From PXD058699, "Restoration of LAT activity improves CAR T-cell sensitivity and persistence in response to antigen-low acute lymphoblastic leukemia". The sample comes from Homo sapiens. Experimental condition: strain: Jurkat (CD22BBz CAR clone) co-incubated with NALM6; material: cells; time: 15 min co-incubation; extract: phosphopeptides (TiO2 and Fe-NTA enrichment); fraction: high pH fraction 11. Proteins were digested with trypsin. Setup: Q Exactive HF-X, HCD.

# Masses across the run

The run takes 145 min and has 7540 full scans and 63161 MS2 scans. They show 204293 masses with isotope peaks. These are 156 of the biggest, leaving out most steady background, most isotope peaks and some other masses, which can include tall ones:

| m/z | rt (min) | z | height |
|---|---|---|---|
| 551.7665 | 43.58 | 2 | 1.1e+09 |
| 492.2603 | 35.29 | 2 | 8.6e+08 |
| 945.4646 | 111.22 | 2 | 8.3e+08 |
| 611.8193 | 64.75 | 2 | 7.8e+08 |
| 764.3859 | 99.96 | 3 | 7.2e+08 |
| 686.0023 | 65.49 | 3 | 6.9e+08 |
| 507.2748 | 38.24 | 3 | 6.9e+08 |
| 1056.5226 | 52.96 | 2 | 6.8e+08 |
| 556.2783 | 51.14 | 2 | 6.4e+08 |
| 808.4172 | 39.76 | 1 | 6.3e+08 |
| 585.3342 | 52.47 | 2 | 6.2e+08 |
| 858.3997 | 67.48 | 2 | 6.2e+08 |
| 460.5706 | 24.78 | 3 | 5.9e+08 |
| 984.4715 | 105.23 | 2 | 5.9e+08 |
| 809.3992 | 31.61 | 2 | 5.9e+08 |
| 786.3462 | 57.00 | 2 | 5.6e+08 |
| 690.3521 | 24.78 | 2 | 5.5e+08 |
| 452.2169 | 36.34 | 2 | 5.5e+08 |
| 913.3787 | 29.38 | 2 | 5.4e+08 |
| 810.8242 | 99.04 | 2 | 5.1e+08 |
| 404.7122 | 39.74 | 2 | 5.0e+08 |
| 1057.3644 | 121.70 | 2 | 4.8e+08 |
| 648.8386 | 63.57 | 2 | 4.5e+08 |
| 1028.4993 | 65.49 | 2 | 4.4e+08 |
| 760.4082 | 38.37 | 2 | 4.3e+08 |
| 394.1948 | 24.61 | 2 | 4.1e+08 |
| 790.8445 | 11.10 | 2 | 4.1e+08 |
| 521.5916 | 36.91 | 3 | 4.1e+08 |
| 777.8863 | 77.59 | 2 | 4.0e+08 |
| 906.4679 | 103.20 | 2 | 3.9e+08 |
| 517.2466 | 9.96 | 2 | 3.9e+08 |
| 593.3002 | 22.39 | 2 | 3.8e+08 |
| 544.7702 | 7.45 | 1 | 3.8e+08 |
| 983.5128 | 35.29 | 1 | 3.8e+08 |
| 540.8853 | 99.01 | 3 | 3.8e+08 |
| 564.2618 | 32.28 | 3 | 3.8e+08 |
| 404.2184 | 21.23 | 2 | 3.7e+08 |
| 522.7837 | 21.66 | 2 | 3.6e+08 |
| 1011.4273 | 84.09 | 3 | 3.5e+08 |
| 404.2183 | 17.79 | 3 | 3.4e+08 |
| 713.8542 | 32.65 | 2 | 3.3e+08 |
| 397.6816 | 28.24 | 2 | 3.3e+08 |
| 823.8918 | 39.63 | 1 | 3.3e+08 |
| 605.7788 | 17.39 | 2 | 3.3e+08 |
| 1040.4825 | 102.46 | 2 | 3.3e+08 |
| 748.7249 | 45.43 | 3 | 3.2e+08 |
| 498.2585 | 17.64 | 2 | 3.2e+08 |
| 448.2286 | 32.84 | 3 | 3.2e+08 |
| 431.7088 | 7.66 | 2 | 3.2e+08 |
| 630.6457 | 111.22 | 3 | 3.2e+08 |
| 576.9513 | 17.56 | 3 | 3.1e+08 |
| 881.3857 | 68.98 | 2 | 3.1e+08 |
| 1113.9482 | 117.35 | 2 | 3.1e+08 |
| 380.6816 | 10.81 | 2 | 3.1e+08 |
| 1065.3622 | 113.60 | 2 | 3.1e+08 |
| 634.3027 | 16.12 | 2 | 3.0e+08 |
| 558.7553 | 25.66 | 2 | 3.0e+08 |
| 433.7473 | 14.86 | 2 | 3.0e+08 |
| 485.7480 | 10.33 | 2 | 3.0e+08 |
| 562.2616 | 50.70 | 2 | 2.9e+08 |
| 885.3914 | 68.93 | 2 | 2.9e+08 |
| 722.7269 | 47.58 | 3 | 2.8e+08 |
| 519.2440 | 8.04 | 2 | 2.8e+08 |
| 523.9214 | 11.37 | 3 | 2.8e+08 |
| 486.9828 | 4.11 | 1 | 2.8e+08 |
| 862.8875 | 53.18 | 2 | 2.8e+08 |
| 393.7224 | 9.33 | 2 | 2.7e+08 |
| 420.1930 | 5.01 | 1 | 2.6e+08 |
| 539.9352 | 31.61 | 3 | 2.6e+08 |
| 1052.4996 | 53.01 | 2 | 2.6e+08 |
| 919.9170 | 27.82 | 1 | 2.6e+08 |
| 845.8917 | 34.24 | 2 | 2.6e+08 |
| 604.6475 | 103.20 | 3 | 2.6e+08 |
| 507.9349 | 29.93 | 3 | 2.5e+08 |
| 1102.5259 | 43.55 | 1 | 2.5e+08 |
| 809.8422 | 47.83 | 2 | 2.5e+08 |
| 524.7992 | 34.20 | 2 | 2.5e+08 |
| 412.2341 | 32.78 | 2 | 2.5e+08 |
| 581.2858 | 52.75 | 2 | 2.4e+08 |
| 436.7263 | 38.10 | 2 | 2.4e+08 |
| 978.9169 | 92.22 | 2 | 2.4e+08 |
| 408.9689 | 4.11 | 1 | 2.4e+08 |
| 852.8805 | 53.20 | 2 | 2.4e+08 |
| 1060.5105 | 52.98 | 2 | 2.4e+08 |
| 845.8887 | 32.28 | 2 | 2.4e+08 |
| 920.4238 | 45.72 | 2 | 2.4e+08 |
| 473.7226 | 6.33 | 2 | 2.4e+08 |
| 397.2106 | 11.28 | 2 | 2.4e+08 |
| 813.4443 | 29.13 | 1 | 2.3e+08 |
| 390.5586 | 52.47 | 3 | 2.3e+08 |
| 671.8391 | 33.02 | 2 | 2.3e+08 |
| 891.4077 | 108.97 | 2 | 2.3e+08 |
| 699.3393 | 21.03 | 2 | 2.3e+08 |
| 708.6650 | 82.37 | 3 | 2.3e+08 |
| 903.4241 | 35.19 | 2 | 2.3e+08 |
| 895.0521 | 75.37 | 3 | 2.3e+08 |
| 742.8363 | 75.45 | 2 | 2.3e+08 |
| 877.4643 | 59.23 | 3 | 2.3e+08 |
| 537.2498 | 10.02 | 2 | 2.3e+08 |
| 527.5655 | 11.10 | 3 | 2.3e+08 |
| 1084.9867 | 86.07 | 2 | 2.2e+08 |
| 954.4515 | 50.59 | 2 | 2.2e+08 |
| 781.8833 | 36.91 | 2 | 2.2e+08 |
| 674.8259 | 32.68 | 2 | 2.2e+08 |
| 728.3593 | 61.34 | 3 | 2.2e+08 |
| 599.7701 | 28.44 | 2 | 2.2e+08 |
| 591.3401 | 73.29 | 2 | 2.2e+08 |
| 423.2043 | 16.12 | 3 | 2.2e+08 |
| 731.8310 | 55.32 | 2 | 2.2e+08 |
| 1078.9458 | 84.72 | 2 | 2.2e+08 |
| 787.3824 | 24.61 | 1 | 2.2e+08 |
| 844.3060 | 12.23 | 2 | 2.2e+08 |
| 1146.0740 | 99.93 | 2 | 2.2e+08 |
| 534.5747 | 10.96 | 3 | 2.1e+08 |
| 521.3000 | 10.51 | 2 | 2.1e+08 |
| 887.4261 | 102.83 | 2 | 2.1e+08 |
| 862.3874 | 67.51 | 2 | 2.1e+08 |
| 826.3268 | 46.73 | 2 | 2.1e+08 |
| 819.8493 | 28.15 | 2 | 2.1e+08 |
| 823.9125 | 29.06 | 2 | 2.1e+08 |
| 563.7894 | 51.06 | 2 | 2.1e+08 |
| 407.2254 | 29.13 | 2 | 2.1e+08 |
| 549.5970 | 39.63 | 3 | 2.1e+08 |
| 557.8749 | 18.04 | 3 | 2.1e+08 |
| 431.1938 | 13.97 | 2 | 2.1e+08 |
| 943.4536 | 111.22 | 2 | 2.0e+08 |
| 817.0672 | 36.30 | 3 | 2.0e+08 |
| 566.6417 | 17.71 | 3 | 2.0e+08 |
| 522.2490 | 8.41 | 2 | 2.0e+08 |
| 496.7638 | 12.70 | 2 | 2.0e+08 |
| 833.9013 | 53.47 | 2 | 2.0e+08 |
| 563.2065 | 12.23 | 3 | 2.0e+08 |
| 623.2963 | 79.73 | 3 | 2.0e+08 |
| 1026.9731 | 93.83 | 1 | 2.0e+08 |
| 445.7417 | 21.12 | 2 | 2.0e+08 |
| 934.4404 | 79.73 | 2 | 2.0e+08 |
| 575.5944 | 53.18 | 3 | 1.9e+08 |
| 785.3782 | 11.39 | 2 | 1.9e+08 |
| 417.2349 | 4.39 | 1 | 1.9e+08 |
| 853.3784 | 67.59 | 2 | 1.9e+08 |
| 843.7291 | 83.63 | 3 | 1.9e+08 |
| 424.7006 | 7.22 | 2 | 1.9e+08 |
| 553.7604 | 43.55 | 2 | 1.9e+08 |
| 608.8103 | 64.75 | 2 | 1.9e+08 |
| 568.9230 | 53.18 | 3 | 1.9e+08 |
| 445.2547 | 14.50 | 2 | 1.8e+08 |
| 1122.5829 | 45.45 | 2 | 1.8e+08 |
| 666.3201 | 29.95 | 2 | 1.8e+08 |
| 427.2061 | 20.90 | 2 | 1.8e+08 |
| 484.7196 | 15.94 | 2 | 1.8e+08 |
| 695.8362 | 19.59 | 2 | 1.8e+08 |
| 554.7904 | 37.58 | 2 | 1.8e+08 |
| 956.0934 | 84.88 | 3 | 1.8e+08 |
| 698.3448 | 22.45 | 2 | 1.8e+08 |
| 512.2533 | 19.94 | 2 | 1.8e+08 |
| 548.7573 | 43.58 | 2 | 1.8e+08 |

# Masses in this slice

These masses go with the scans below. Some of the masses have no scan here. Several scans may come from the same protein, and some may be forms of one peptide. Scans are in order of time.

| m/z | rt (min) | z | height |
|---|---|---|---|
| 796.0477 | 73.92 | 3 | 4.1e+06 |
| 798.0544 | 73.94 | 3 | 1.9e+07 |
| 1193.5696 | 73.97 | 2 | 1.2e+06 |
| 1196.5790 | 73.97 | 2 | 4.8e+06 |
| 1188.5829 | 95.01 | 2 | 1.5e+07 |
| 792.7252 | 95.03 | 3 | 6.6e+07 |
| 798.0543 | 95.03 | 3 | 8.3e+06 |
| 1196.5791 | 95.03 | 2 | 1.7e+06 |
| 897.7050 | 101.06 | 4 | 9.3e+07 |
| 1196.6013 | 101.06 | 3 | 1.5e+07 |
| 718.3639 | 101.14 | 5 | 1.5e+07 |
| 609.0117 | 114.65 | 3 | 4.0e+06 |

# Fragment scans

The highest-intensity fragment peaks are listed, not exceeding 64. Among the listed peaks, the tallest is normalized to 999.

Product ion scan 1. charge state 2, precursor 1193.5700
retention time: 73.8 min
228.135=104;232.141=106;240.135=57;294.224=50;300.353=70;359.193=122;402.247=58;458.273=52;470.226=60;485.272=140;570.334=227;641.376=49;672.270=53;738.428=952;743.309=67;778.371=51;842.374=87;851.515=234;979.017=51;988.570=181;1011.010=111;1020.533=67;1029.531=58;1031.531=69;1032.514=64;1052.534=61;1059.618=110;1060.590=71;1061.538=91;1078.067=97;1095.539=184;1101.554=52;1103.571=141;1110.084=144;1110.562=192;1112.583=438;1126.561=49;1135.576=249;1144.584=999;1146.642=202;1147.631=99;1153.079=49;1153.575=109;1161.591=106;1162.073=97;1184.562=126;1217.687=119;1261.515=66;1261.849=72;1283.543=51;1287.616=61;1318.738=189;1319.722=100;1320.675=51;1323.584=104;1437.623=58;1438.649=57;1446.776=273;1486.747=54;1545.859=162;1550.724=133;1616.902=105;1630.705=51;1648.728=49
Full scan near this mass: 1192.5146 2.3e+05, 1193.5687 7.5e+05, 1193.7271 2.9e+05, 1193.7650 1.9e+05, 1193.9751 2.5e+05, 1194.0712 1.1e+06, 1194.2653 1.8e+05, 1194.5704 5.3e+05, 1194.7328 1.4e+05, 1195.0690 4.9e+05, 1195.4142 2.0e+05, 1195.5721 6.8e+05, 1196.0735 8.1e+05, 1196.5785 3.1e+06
Sequence: S(+79.97)PTM(+15.99)EQAVQTASAHLPAPAAVGR
Posterior probability: 95%
Ions assigned: 232.141 y2; 402.247 y4; 570.334 y6; 641.376 y7; 738.428 y8; 851.515 y9; 988.570 y10; 1059.618 y11; 1146.642 y12; 1217.687 y13; 1318.738 y14; 1446.776 y15; 1545.859 y16; 1616.902 y17; 1011.010 y20++; 1061.538 y21++; 1110.084 y22++; 1648.728 b15; 979.017 y20-CH4SO++; 1052.534 y21-H2O++; 1078.067 y22-CH4SO++; 1101.554 y22-NH3++; 672.270 b6-H3PO4; 743.309 b7-H3PO4; 842.374 b8-H3PO4; 1437.623 b14-H3PO4; 1550.724 b15-H3PO4; 1630.705 b15-H2O; 1144.584 parent-H3PO4++; 1184.562 parent-H2O++; 228.135 internal-VQ; 240.135 internal-APA

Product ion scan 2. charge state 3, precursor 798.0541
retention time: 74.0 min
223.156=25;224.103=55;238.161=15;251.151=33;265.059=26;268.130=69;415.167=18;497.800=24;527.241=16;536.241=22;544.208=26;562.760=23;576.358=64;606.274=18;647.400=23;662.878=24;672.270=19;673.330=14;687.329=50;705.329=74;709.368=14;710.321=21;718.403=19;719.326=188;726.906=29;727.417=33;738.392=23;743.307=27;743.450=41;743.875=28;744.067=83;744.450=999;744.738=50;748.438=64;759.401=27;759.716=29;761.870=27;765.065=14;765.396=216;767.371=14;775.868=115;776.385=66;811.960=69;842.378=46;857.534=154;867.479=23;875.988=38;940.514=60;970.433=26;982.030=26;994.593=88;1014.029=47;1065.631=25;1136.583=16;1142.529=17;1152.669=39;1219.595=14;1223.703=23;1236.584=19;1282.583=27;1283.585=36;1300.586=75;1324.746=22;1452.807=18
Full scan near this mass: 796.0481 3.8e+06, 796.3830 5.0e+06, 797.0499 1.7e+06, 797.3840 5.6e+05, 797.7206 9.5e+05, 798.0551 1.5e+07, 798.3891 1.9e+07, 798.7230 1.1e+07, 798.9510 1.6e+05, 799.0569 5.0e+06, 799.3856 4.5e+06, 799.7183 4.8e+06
Compared with scan 1, this peptide measures about 6.02 Da heavier. Moved by the same mass: that scan's y2 to 238.161, y6 to 576.358, y7 to 647.400, y8 to 744.450, y9 to 857.534.
Sequence: S(+79.97)PTM(+15.99)EQAVQTASAHLPAPAAVGR(+6.02)
Posterior probability: 95%
Ions assigned: 238.161 y2; 576.358 y6; 647.400 y7; 744.450 y8; 857.534 y9; 994.593 y10; 497.800 y10++; 1065.631 y11; 1152.669 y12; 1223.703 y13; 1324.746 y14; 662.878 y14++; 1452.807 y15; 726.906 y15++; 811.960 y17++; 875.988 y18++; 940.514 y19++; 1014.029 y20++; 265.059 b2; 727.417 y8-NH3; 867.479 y18-NH3++; 982.030 y20-CH4SO++; 268.130 b3-H3PO4; 415.167 b4-H3PO4; 544.208 b5-H3PO4; 672.270 b6-H3PO4; 743.307 b7-H3PO4; 842.378 b8-H3PO4; 970.433 b9-H3PO4; 1142.529 b11-H3PO4; 1300.586 b13-H3PO4; 719.326 b14-H3PO4++; 775.868 b15-H3PO4++; 765.396 parent-H3PO4+++; 223.156 internal-HL-CO; 251.151 internal-HL

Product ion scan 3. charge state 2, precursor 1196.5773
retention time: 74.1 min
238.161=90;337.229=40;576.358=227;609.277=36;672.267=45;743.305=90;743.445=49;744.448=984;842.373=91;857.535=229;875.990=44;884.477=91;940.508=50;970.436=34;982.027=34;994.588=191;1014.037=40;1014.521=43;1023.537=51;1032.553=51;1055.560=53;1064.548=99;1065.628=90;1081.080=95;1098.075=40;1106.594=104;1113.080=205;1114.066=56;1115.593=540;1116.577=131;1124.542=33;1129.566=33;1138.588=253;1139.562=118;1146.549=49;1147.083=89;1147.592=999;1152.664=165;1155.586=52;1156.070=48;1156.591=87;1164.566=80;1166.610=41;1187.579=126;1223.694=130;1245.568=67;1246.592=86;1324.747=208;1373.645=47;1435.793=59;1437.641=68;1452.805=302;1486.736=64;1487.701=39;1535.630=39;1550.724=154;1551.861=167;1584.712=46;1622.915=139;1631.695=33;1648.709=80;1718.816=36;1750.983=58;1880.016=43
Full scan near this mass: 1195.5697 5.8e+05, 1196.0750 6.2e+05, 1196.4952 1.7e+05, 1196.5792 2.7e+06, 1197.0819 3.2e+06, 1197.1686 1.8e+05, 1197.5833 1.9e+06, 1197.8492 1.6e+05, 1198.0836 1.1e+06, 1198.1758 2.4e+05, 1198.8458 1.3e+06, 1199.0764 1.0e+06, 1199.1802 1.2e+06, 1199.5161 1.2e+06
Same neutral mass as scan 2, in a different charge state and at about the same time. Shared peaks include scan 2's y11, y12, y13, y14, y15, y18++, y19++ and y20++.
Sequence: S(+79.97)PTM(+15.99)EQAVQTASAHLPAPAAVGR(+6.02)
Posterior probability: 99%
Ions assigned: 238.161 y2; 337.229 y3; 576.358 y6; 744.448 y8; 857.535 y9; 994.588 y10; 1065.628 y11; 1152.664 y12; 1223.694 y13; 1324.747 y14; 1452.805 y15; 1551.861 y16; 1622.915 y17; 1750.983 y18; 875.990 y18++; 1880.016 y19; 940.508 y19++; 1014.037 y20++; 1064.548 y21++; 1113.080 y22++; 1535.630 b14; 1648.709 b15; 982.027 y20-CH4SO++; 1032.553 y21-CH4SO++; 1081.080 y22-CH4SO++; 672.267 b6-H3PO4; 743.305 b7-H3PO4; 842.373 b8-H3PO4; 970.436 b9-H3PO4; 1437.641 b14-H3PO4; 1550.724 b15-H3PO4; 1584.712 b15-CH4SO; 1631.695 b15-NH3; 1718.816 b17-H3PO4; 1147.592 parent-H3PO4++; 1187.579 parent-H2O++

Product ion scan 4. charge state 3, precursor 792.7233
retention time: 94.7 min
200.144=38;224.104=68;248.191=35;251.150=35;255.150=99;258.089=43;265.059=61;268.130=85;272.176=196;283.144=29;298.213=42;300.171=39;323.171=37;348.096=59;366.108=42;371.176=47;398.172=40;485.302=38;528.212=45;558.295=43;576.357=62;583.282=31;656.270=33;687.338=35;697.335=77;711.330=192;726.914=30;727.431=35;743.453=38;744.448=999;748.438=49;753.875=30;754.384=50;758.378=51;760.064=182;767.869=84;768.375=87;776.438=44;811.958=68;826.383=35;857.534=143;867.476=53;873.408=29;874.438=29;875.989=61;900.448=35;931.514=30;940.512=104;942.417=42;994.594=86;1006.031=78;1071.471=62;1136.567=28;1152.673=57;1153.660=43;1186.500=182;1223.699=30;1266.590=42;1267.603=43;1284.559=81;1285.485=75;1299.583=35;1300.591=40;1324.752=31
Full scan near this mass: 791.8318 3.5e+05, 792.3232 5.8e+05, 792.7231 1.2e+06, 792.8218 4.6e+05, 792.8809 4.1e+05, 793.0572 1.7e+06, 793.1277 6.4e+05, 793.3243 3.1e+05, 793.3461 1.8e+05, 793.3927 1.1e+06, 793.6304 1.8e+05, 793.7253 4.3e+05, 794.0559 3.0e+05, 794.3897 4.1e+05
Compared with scan 3, this peptide measures about 15.99 Da lighter. Recurring here: that scan's y6, y8, y9, y10, y13, y14, y18++ and y19++. Moved by the same mass, divided by the ion's charge: scan 3's y20++ to 1006.031.
Sequence: S(+79.97)PTMEQAVQTASAHLPAPAAVGR(+6.02)
Posterior probability: 98%
Ions assigned: 576.357 y6; 744.448 y8; 857.534 y9; 994.594 y10; 1223.699 y13; 1324.752 y14; 726.914 y15++; 776.438 y16++; 811.958 y17++; 875.989 y18++; 940.512 y19++; 1006.031 y20++; 265.059 b2; 366.108 b3; 867.476 y18-NH3++; 931.514 y19-H2O++; 268.130 b3-H3PO4; 348.096 b3-H2O; 528.212 b5-H3PO4; 656.270 b6-H3PO4; 826.383 b8-H3PO4; 711.330 b14-H3PO4++; 767.869 b15-H3PO4++; 900.448 b18-H3PO4++; 760.064 parent-H3PO4+++; 251.150 internal-HL; 768.375 b15-H3PO4++ 13C

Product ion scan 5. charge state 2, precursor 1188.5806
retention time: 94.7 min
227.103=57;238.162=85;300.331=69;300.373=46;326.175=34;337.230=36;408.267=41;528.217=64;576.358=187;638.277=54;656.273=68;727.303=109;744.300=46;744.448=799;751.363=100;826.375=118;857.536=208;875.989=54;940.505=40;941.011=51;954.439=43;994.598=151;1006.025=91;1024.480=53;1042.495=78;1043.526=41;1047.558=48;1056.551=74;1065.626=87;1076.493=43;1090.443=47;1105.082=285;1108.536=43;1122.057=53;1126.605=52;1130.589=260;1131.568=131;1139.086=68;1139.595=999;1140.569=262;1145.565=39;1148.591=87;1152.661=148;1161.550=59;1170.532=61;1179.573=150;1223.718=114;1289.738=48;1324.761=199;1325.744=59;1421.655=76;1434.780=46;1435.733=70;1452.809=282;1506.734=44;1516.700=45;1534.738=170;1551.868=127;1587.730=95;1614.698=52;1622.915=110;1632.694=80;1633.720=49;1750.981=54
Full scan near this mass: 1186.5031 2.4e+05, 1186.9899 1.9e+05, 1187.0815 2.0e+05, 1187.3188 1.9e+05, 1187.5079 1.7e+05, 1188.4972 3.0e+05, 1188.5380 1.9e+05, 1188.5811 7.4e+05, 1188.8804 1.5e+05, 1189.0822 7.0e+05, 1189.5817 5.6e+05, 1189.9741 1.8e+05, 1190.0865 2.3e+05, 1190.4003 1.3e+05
The same neutral mass as scan 4, in a different charge state and at about the same time. The peaks in common include that scan's y8, y9, y10, y13, y14, y18++, y19++ and y20++.
Sequence: S(+79.97)PTMEQAVQTASAHLPAPAAVGR(+6.02)
Posterior probability: 98%
Ions assigned: 238.162 y2; 337.230 y3; 408.267 y4; 576.358 y6; 744.448 y8; 857.536 y9; 994.598 y10; 1065.626 y11; 1152.661 y12; 1223.718 y13; 1324.761 y14; 1452.809 y15; 1551.868 y16; 1622.915 y17; 1750.981 y18; 875.989 y18++; 940.505 y19++; 1006.025 y20++; 1056.551 y21++; 1105.082 y22++; 1632.694 b15; 1434.780 y15-H2O; 1047.558 y21-H2O++; 528.217 b5-H3PO4; 656.273 b6-H3PO4; 727.303 b7-H3PO4; 826.375 b8-H3PO4; 954.439 b9-H3PO4; 1421.655 b14-H3PO4; 1534.738 b15-H3PO4; 1614.698 b15-H2O; 1139.595 parent-H3PO4++; 1179.573 parent-H2O++; 941.011 y19++ 13C

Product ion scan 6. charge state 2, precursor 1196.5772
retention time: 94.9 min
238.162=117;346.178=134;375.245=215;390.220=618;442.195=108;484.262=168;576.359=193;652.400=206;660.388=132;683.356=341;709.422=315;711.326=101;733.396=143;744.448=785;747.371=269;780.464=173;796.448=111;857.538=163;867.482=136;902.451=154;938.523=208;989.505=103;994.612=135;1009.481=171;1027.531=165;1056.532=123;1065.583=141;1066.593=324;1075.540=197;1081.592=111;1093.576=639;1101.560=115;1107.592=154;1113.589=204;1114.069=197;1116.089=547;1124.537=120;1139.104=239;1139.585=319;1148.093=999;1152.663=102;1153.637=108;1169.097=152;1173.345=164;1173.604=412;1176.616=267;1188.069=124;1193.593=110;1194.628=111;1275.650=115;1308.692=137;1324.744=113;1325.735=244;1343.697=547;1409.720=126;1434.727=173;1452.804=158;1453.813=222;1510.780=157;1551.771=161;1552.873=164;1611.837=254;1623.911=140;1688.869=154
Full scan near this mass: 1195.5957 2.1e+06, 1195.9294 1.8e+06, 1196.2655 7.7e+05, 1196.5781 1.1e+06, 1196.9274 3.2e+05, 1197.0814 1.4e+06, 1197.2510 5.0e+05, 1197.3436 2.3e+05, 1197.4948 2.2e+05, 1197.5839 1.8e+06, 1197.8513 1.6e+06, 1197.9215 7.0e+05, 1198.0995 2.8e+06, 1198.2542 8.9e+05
The same precursor as scan 3, but 21 min later. Recurring here: scan 3's y2, y6, y8, y9, y12, y14 and y15.
Sequence: S(+79.97)PTM(+15.99)EQAVQTASAHLPAPAAVGR(+6.02)
Posterior probability: 90%
Ions assigned: 238.162 y2; 576.359 y6; 744.448 y8; 857.538 y9; 1152.663 y12; 1324.744 y14; 1452.804 y15; 867.482 y18-NH3++; 1188.069 parent-NH3++; 1453.813 y15 13C

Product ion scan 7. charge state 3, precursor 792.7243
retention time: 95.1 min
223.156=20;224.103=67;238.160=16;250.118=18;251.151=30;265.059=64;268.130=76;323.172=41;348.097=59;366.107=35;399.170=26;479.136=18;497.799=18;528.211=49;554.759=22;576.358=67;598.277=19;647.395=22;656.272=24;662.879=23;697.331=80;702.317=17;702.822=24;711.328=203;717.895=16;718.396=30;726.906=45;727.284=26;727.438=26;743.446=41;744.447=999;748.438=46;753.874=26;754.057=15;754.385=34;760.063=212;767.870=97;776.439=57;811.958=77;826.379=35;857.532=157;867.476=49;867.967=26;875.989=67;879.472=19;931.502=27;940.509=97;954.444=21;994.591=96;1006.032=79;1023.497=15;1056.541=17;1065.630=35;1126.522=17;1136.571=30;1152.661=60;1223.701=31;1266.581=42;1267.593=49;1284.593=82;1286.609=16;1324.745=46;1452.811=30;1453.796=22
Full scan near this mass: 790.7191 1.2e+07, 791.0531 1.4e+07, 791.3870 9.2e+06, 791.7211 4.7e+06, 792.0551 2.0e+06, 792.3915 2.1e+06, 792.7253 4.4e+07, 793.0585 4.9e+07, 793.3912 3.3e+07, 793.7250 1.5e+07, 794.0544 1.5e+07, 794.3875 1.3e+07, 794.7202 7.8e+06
Same precursor as scan 4 and at about the same time. Recurring here: that scan's y13, y14, y15++, y16++, y17++, y18++, y19++ and y20++.
Sequence: S(+79.97)PTMEQAVQTASAHLPAPAAVGR(+6.02)
Posterior probability: 99%
Ions assigned: 238.160 y2; 576.358 y6; 647.395 y7; 744.447 y8; 857.532 y9; 994.591 y10; 497.799 y10++; 1065.630 y11; 1152.661 y12; 1223.701 y13; 1324.745 y14; 662.879 y14++; 1452.811 y15; 726.906 y15++; 776.439 y16++; 811.958 y17++; 875.989 y18++; 940.509 y19++; 1006.032 y20++; 265.059 b2; 366.107 b3; 717.895 y15-H2O++; 718.396 y15-NH3++; 867.476 y18-NH3++; 931.502 y19-H2O++; 268.130 b3-H3PO4; 348.097 b3-H2O; 399.170 b4-H3PO4; 479.136 b4-H2O; 528.211 b5-H3PO4; 656.272 b6-H3PO4; 826.379 b8-H3PO4; 954.444 b9-H3PO4; 1126.522 b11-H3PO4; 1284.593 b13-H3PO4; 711.328 b14-H3PO4++; 767.870 b15-H3PO4++; 760.063 parent-H3PO4+++; 223.156 internal-HL-CO; 251.151 internal-HL

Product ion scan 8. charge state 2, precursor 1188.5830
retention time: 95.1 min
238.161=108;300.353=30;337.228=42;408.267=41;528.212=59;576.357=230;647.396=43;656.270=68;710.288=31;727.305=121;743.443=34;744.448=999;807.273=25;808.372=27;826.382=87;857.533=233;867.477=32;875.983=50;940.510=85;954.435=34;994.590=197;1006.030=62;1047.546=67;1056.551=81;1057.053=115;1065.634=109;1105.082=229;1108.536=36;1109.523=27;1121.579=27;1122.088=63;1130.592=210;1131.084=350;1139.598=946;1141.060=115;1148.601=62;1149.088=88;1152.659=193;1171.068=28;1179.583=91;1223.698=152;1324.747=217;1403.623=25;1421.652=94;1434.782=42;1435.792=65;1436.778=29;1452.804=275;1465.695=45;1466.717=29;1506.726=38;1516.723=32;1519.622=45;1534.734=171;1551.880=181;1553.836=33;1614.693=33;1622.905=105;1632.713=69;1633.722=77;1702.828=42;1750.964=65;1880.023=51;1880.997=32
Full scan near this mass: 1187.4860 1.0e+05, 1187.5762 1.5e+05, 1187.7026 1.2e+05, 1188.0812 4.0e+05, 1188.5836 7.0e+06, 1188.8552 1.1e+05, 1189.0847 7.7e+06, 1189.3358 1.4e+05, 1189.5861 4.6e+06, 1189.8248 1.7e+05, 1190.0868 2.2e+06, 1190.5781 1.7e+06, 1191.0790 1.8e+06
The same neutral mass as scan 7, at another charge and at about the same time. Recurring here: that scan's y11, y12, y13, y14, y15, y18++, y19++ and y20++.
Sequence: S(+79.97)PTMEQAVQTASAHLPAPAAVGR(+6.02)
Posterior probability: 98%
Ions assigned: 238.161 y2; 337.228 y3; 408.267 y4; 576.357 y6; 647.396 y7; 744.448 y8; 857.533 y9; 994.590 y10; 1065.634 y11; 1152.659 y12; 1223.698 y13; 1324.747 y14; 1452.804 y15; 1551.880 y16; 1622.905 y17; 1750.964 y18; 875.983 y18++; 1880.023 y19; 940.510 y19++; 1006.030 y20++; 1056.551 y21++; 1105.082 y22++; 1519.622 b14; 1632.713 b15; 1434.782 y15-H2O; 867.477 y18-NH3++; 1047.546 y21-H2O++; 528.212 b5-H3PO4; 656.270 b6-H3PO4; 727.305 b7-H3PO4; 807.273 b7-H2O; 826.382 b8-H3PO4; 954.435 b9-H3PO4; 1421.652 b14-H3PO4; 1534.734 b15-H3PO4; 1614.693 b15-H2O; 1702.828 b17-H3PO4; 1139.598 parent-H3PO4++; 1179.583 parent-H2O++; 1057.053 y21++ 13C; 1435.792 y15-H2O 13C; 1633.722 b15 13C

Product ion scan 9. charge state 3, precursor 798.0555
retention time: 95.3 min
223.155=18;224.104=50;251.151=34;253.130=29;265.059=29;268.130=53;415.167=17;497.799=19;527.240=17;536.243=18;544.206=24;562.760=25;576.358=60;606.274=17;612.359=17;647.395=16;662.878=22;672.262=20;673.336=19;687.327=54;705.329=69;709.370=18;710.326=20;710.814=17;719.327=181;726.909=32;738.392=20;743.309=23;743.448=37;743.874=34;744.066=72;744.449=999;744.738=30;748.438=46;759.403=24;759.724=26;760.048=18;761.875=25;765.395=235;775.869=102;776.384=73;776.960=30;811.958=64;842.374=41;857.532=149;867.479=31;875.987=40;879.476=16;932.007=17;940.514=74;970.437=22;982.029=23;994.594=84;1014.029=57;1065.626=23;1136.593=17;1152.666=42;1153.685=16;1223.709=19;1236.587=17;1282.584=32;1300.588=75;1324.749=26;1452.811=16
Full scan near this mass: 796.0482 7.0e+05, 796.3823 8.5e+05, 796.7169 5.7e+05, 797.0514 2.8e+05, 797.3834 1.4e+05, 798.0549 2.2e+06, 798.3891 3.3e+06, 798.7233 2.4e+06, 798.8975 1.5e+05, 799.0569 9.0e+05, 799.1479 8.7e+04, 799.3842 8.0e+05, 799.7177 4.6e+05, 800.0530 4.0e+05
Same precursor as scan 2, but 21 min later. Recurring here: that scan's y14, y14++, y15, y15++, y17++, y18++, y19++ and y20++.
Sequence: S(+79.97)PTM(+15.99)EQAVQTASAHLPAPAAVGR(+6.02)
Posterior probability: 95%
Ions assigned: 576.358 y6; 647.395 y7; 744.449 y8; 857.532 y9; 994.594 y10; 497.799 y10++; 1065.626 y11; 1152.666 y12; 1223.709 y13; 612.359 y13++; 1324.749 y14; 662.878 y14++; 1452.811 y15; 726.909 y15++; 811.958 y17++; 875.987 y18++; 940.514 y19++; 1014.029 y20++; 265.059 b2; 867.479 y18-NH3++; 932.007 y19-NH3++; 982.029 y20-CH4SO++; 268.130 b3-H3PO4; 415.167 b4-H3PO4; 544.206 b5-H3PO4; 672.262 b6-H3PO4; 743.309 b7-H3PO4; 842.374 b8-H3PO4; 970.437 b9-H3PO4; 1300.588 b13-H3PO4; 719.327 b14-H3PO4++; 775.869 b15-H3PO4++; 765.395 parent-H3PO4+++; 223.155 internal-HL-CO; 251.151 internal-HL

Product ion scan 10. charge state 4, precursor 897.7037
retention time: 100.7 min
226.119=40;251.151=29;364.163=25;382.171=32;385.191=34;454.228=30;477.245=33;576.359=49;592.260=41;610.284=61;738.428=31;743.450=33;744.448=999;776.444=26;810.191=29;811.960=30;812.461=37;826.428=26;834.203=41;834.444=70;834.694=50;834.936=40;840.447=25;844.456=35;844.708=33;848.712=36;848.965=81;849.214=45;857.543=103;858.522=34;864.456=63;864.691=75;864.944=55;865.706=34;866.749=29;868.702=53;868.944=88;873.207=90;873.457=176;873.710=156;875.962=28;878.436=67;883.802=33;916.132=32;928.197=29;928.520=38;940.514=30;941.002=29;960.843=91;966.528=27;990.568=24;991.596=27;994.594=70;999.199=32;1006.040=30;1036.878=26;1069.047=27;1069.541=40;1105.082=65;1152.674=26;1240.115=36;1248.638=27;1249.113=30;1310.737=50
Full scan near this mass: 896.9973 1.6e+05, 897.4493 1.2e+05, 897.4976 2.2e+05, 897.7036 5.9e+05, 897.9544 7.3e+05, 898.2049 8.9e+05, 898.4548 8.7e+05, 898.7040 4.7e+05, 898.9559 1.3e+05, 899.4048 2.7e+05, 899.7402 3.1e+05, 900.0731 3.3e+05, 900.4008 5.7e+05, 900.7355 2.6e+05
Sequence: SS(+79.97)PQLDPLR(+6.02)K(+4.03)S(+79.97)PTMEQAVQTASAHLPAPAAVGR(+6.02)
Posterior probability: 45%
Other candidates: S(+79.97)SPQLDPLR(+6.02)K(+4.03)S(+79.97)PTMEQAVQTASAHLPAPAAVGR(+6.02) [40%]; other [15%]
Ions assigned, taking the likeliest candidate: 576.359 y6; 744.448 y8; 857.543 y9; 994.594 y10; 1152.674 y12; 776.444 y16++; 811.960 y17++; 940.514 y19++; 1006.040 y20++; 1105.082 y22++; 960.843 y27+++; 999.199 y28+++; 1036.878 y29+++; 382.171 b4-H3PO4; 610.284 b6-H3PO4; 1248.638 b23-H3PO4++; 873.207 parent-H3PO4++++; 226.119 internal-PQ; 251.151 internal-HL; 812.461 y17++ 13C; 873.457 parent-H3PO4++++ 13C; 873.710 parent-H3PO4++++ 13C2

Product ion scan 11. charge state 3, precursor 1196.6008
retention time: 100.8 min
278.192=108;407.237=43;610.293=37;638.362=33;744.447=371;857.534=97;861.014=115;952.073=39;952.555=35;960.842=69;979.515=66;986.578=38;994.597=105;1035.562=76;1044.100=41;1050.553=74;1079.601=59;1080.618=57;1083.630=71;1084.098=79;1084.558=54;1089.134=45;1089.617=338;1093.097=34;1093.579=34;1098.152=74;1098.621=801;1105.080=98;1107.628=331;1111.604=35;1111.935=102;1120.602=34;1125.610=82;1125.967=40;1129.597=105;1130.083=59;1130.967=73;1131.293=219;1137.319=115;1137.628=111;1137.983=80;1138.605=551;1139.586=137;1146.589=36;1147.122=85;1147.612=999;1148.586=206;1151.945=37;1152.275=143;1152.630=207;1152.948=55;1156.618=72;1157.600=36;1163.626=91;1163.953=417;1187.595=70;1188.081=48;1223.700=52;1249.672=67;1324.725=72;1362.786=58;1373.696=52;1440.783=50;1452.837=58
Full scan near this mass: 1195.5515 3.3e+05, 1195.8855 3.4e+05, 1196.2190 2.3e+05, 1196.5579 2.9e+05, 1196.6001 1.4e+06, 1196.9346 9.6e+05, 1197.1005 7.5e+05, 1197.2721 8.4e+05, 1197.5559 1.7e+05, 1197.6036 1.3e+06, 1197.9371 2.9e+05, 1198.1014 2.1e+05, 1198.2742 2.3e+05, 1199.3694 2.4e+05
Relative to scan 8, this peptide measures about 1211.63 Da heavier. Recurring here: that scan's y8, y9, y10, y13 and y22++.
Sequence: S(+79.97)SPQLDPLR(+6.02)K(+4.03)S(+79.97)PTMEQAVQTASAHLPAPAAVGR(+6.02)
Posterior probability: 65%
Other candidates: SS(+79.97)PQLDPLR(+6.02)K(+4.03)S(+79.97)PTMEQAVQTASAHLPAPAAVGR(+6.02) [15%]; S(+79.97)S(+79.97)PQLDPLR(+6.02)K(+4.03)SPTMEQAVQTASAHLPAPAAVGR(+6.02) [5%]; other [15%]
Ions assigned, taking the likeliest candidate: 744.447 y8; 857.534 y9; 994.597 y10; 1223.700 y13; 1105.080 y22++; 1440.783 y27++; 1139.586 y23-H3PO4++; 610.293 b6-H3PO4; 1373.696 b25-H3PO4++; 1163.953 parent-H3PO4+++

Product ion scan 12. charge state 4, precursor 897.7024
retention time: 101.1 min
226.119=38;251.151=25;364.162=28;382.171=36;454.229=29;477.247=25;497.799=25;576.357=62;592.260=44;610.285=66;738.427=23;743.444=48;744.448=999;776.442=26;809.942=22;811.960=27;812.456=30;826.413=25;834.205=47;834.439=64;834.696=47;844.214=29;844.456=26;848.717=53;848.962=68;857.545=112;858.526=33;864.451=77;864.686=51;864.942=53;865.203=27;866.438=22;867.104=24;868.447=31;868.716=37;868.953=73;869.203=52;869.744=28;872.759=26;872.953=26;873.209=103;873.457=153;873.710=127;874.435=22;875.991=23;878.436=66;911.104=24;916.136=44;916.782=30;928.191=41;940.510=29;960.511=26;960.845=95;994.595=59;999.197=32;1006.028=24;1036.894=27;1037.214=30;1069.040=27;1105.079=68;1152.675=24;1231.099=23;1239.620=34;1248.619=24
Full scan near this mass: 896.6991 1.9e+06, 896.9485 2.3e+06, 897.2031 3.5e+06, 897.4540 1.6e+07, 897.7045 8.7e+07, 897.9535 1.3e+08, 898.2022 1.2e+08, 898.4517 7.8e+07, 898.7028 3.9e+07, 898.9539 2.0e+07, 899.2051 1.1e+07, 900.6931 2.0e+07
Sequence: SS(+79.97)PQLDPLR(+6.02)K(+4.03)S(+79.97)PTMEQAVQTASAHLPAPAAVGR(+6.02)
Posterior probability: 50%
Other candidates: S(+79.97)SPQLDPLR(+6.02)K(+4.03)S(+79.97)PTMEQAVQTASAHLPAPAAVGR(+6.02) [40%]; other [10%]
Ions assigned, taking the likeliest candidate: 576.357 y6; 744.448 y8; 857.545 y9; 994.595 y10; 497.799 y10++; 1152.675 y12; 776.442 y16++; 811.960 y17++; 875.991 y18++; 940.510 y19++; 1006.028 y20++; 1105.079 y22++; 960.845 y27+++; 999.197 y28+++; 1036.894 y29+++; 911.104 b24+++; 382.171 b4-H3PO4; 610.285 b6-H3PO4; 1248.619 b23-H3PO4++; 873.209 parent-H3PO4++++; 226.119 internal-PQ; 251.151 internal-HL; 454.229 internal-PQLD; 812.456 y17++ 13C; 873.457 parent-H3PO4++++ 13C; 873.710 parent-H3PO4++++ 13C2

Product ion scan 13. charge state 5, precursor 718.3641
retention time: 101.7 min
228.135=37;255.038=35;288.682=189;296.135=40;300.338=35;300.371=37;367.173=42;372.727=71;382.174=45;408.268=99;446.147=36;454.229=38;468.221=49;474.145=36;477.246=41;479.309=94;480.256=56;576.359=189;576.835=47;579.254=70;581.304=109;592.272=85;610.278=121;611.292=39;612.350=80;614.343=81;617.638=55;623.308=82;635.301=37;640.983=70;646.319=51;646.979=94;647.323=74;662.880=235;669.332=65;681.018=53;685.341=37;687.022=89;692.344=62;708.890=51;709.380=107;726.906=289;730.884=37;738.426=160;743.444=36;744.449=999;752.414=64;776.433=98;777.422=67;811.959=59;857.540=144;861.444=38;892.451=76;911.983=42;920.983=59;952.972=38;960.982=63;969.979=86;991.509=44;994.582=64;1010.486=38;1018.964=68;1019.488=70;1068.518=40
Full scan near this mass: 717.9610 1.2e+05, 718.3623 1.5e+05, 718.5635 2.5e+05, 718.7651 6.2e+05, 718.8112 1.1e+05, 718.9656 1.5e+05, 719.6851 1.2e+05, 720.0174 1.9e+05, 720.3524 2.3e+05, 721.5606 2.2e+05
Against scan 8, this peptide measures about 1211.63 Da heavier. Recurring here: scan 8's y4, y6, y8, y9 and y10.
Sequence: SS(+79.97)PQLDPLR(+6.02)K(+4.03)S(+79.97)PTMEQAVQTASAHLPAPAAVGR(+6.02)
Posterior probability: 55%
Other candidates: S(+79.97)SPQLDPLR(+6.02)K(+4.03)S(+79.97)PTMEQAVQTASAHLPAPAAVGR(+6.02) [25%]; SS(+79.97)PQLDPLR(+6.02)K(+4.03)SPT(+79.97)MEQAVQTASAHLPAPAAVGR(+6.02) [5%]; other [15%]
Ions assigned, taking the likeliest candidate: 408.268 y4; 479.309 y5; 576.359 y6; 288.682 y6++; 744.449 y8; 372.727 y8++; 857.540 y9; 994.582 y10; 576.835 y12++; 612.350 y13++; 662.880 y14++; 726.906 y15++; 776.433 y16++; 811.959 y17++; 255.038 b2; 1018.964 b17++; 382.174 b4-H3PO4; 610.278 b6-H3PO4; 969.979 b17-H3PO4++; 228.135 internal-VQ; 296.135 internal-SAH; 367.173 internal-ASAH; 454.229 internal-PQLD

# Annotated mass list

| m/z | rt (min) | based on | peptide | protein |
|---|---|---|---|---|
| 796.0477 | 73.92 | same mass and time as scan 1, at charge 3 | S(+79.97)PTM(+15.99)EQAVQTASAHLPAPAAVGR | LSM14A |
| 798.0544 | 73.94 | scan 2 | S(+79.97)PTM(+15.99)EQAVQTASAHLPAPAAVGR(+6.02) | LSM14A |
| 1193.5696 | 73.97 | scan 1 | S(+79.97)PTM(+15.99)EQAVQTASAHLPAPAAVGR | LSM14A |
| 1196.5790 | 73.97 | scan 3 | S(+79.97)PTM(+15.99)EQAVQTASAHLPAPAAVGR(+6.02) | LSM14A |
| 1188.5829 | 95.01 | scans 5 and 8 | S(+79.97)PTMEQAVQTASAHLPAPAAVGR(+6.02) | LSM14A |
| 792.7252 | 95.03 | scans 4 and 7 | S(+79.97)PTMEQAVQTASAHLPAPAAVGR(+6.02) | LSM14A |
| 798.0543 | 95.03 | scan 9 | S(+79.97)PTM(+15.99)EQAVQTASAHLPAPAAVGR(+6.02) | LSM14A |
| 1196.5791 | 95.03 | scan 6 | S(+79.97)PTM(+15.99)EQAVQTASAHLPAPAAVGR(+6.02) | LSM14A |
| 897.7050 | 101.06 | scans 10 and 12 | SS(+79.97)PQLDPLR(+6.02)K(+4.03)S(+79.97)PTMEQAVQTASAHLPAPAAVGR(+6.02) (site uncertain) | LSM14A |
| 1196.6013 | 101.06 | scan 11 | S(+79.97)SPQLDPLR(+6.02)K(+4.03)S(+79.97)PTMEQAVQTASAHLPAPAAVGR(+6.02) (site uncertain) | LSM14A |
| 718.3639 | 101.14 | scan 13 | SS(+79.97)PQLDPLR(+6.02)K(+4.03)S(+79.97)PTMEQAVQTASAHLPAPAAVGR(+6.02) (site uncertain) | LSM14A |
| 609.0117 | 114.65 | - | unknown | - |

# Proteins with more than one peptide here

- Scans 1, 2, 3, 4, 5, 6, 7, 8, 9, 10, 11, 12 and 13: 2 peptides of Protein LSM14 homolog A (LSM14A, Q8ND56). These scans cover residues 182-214 of its 463 residues.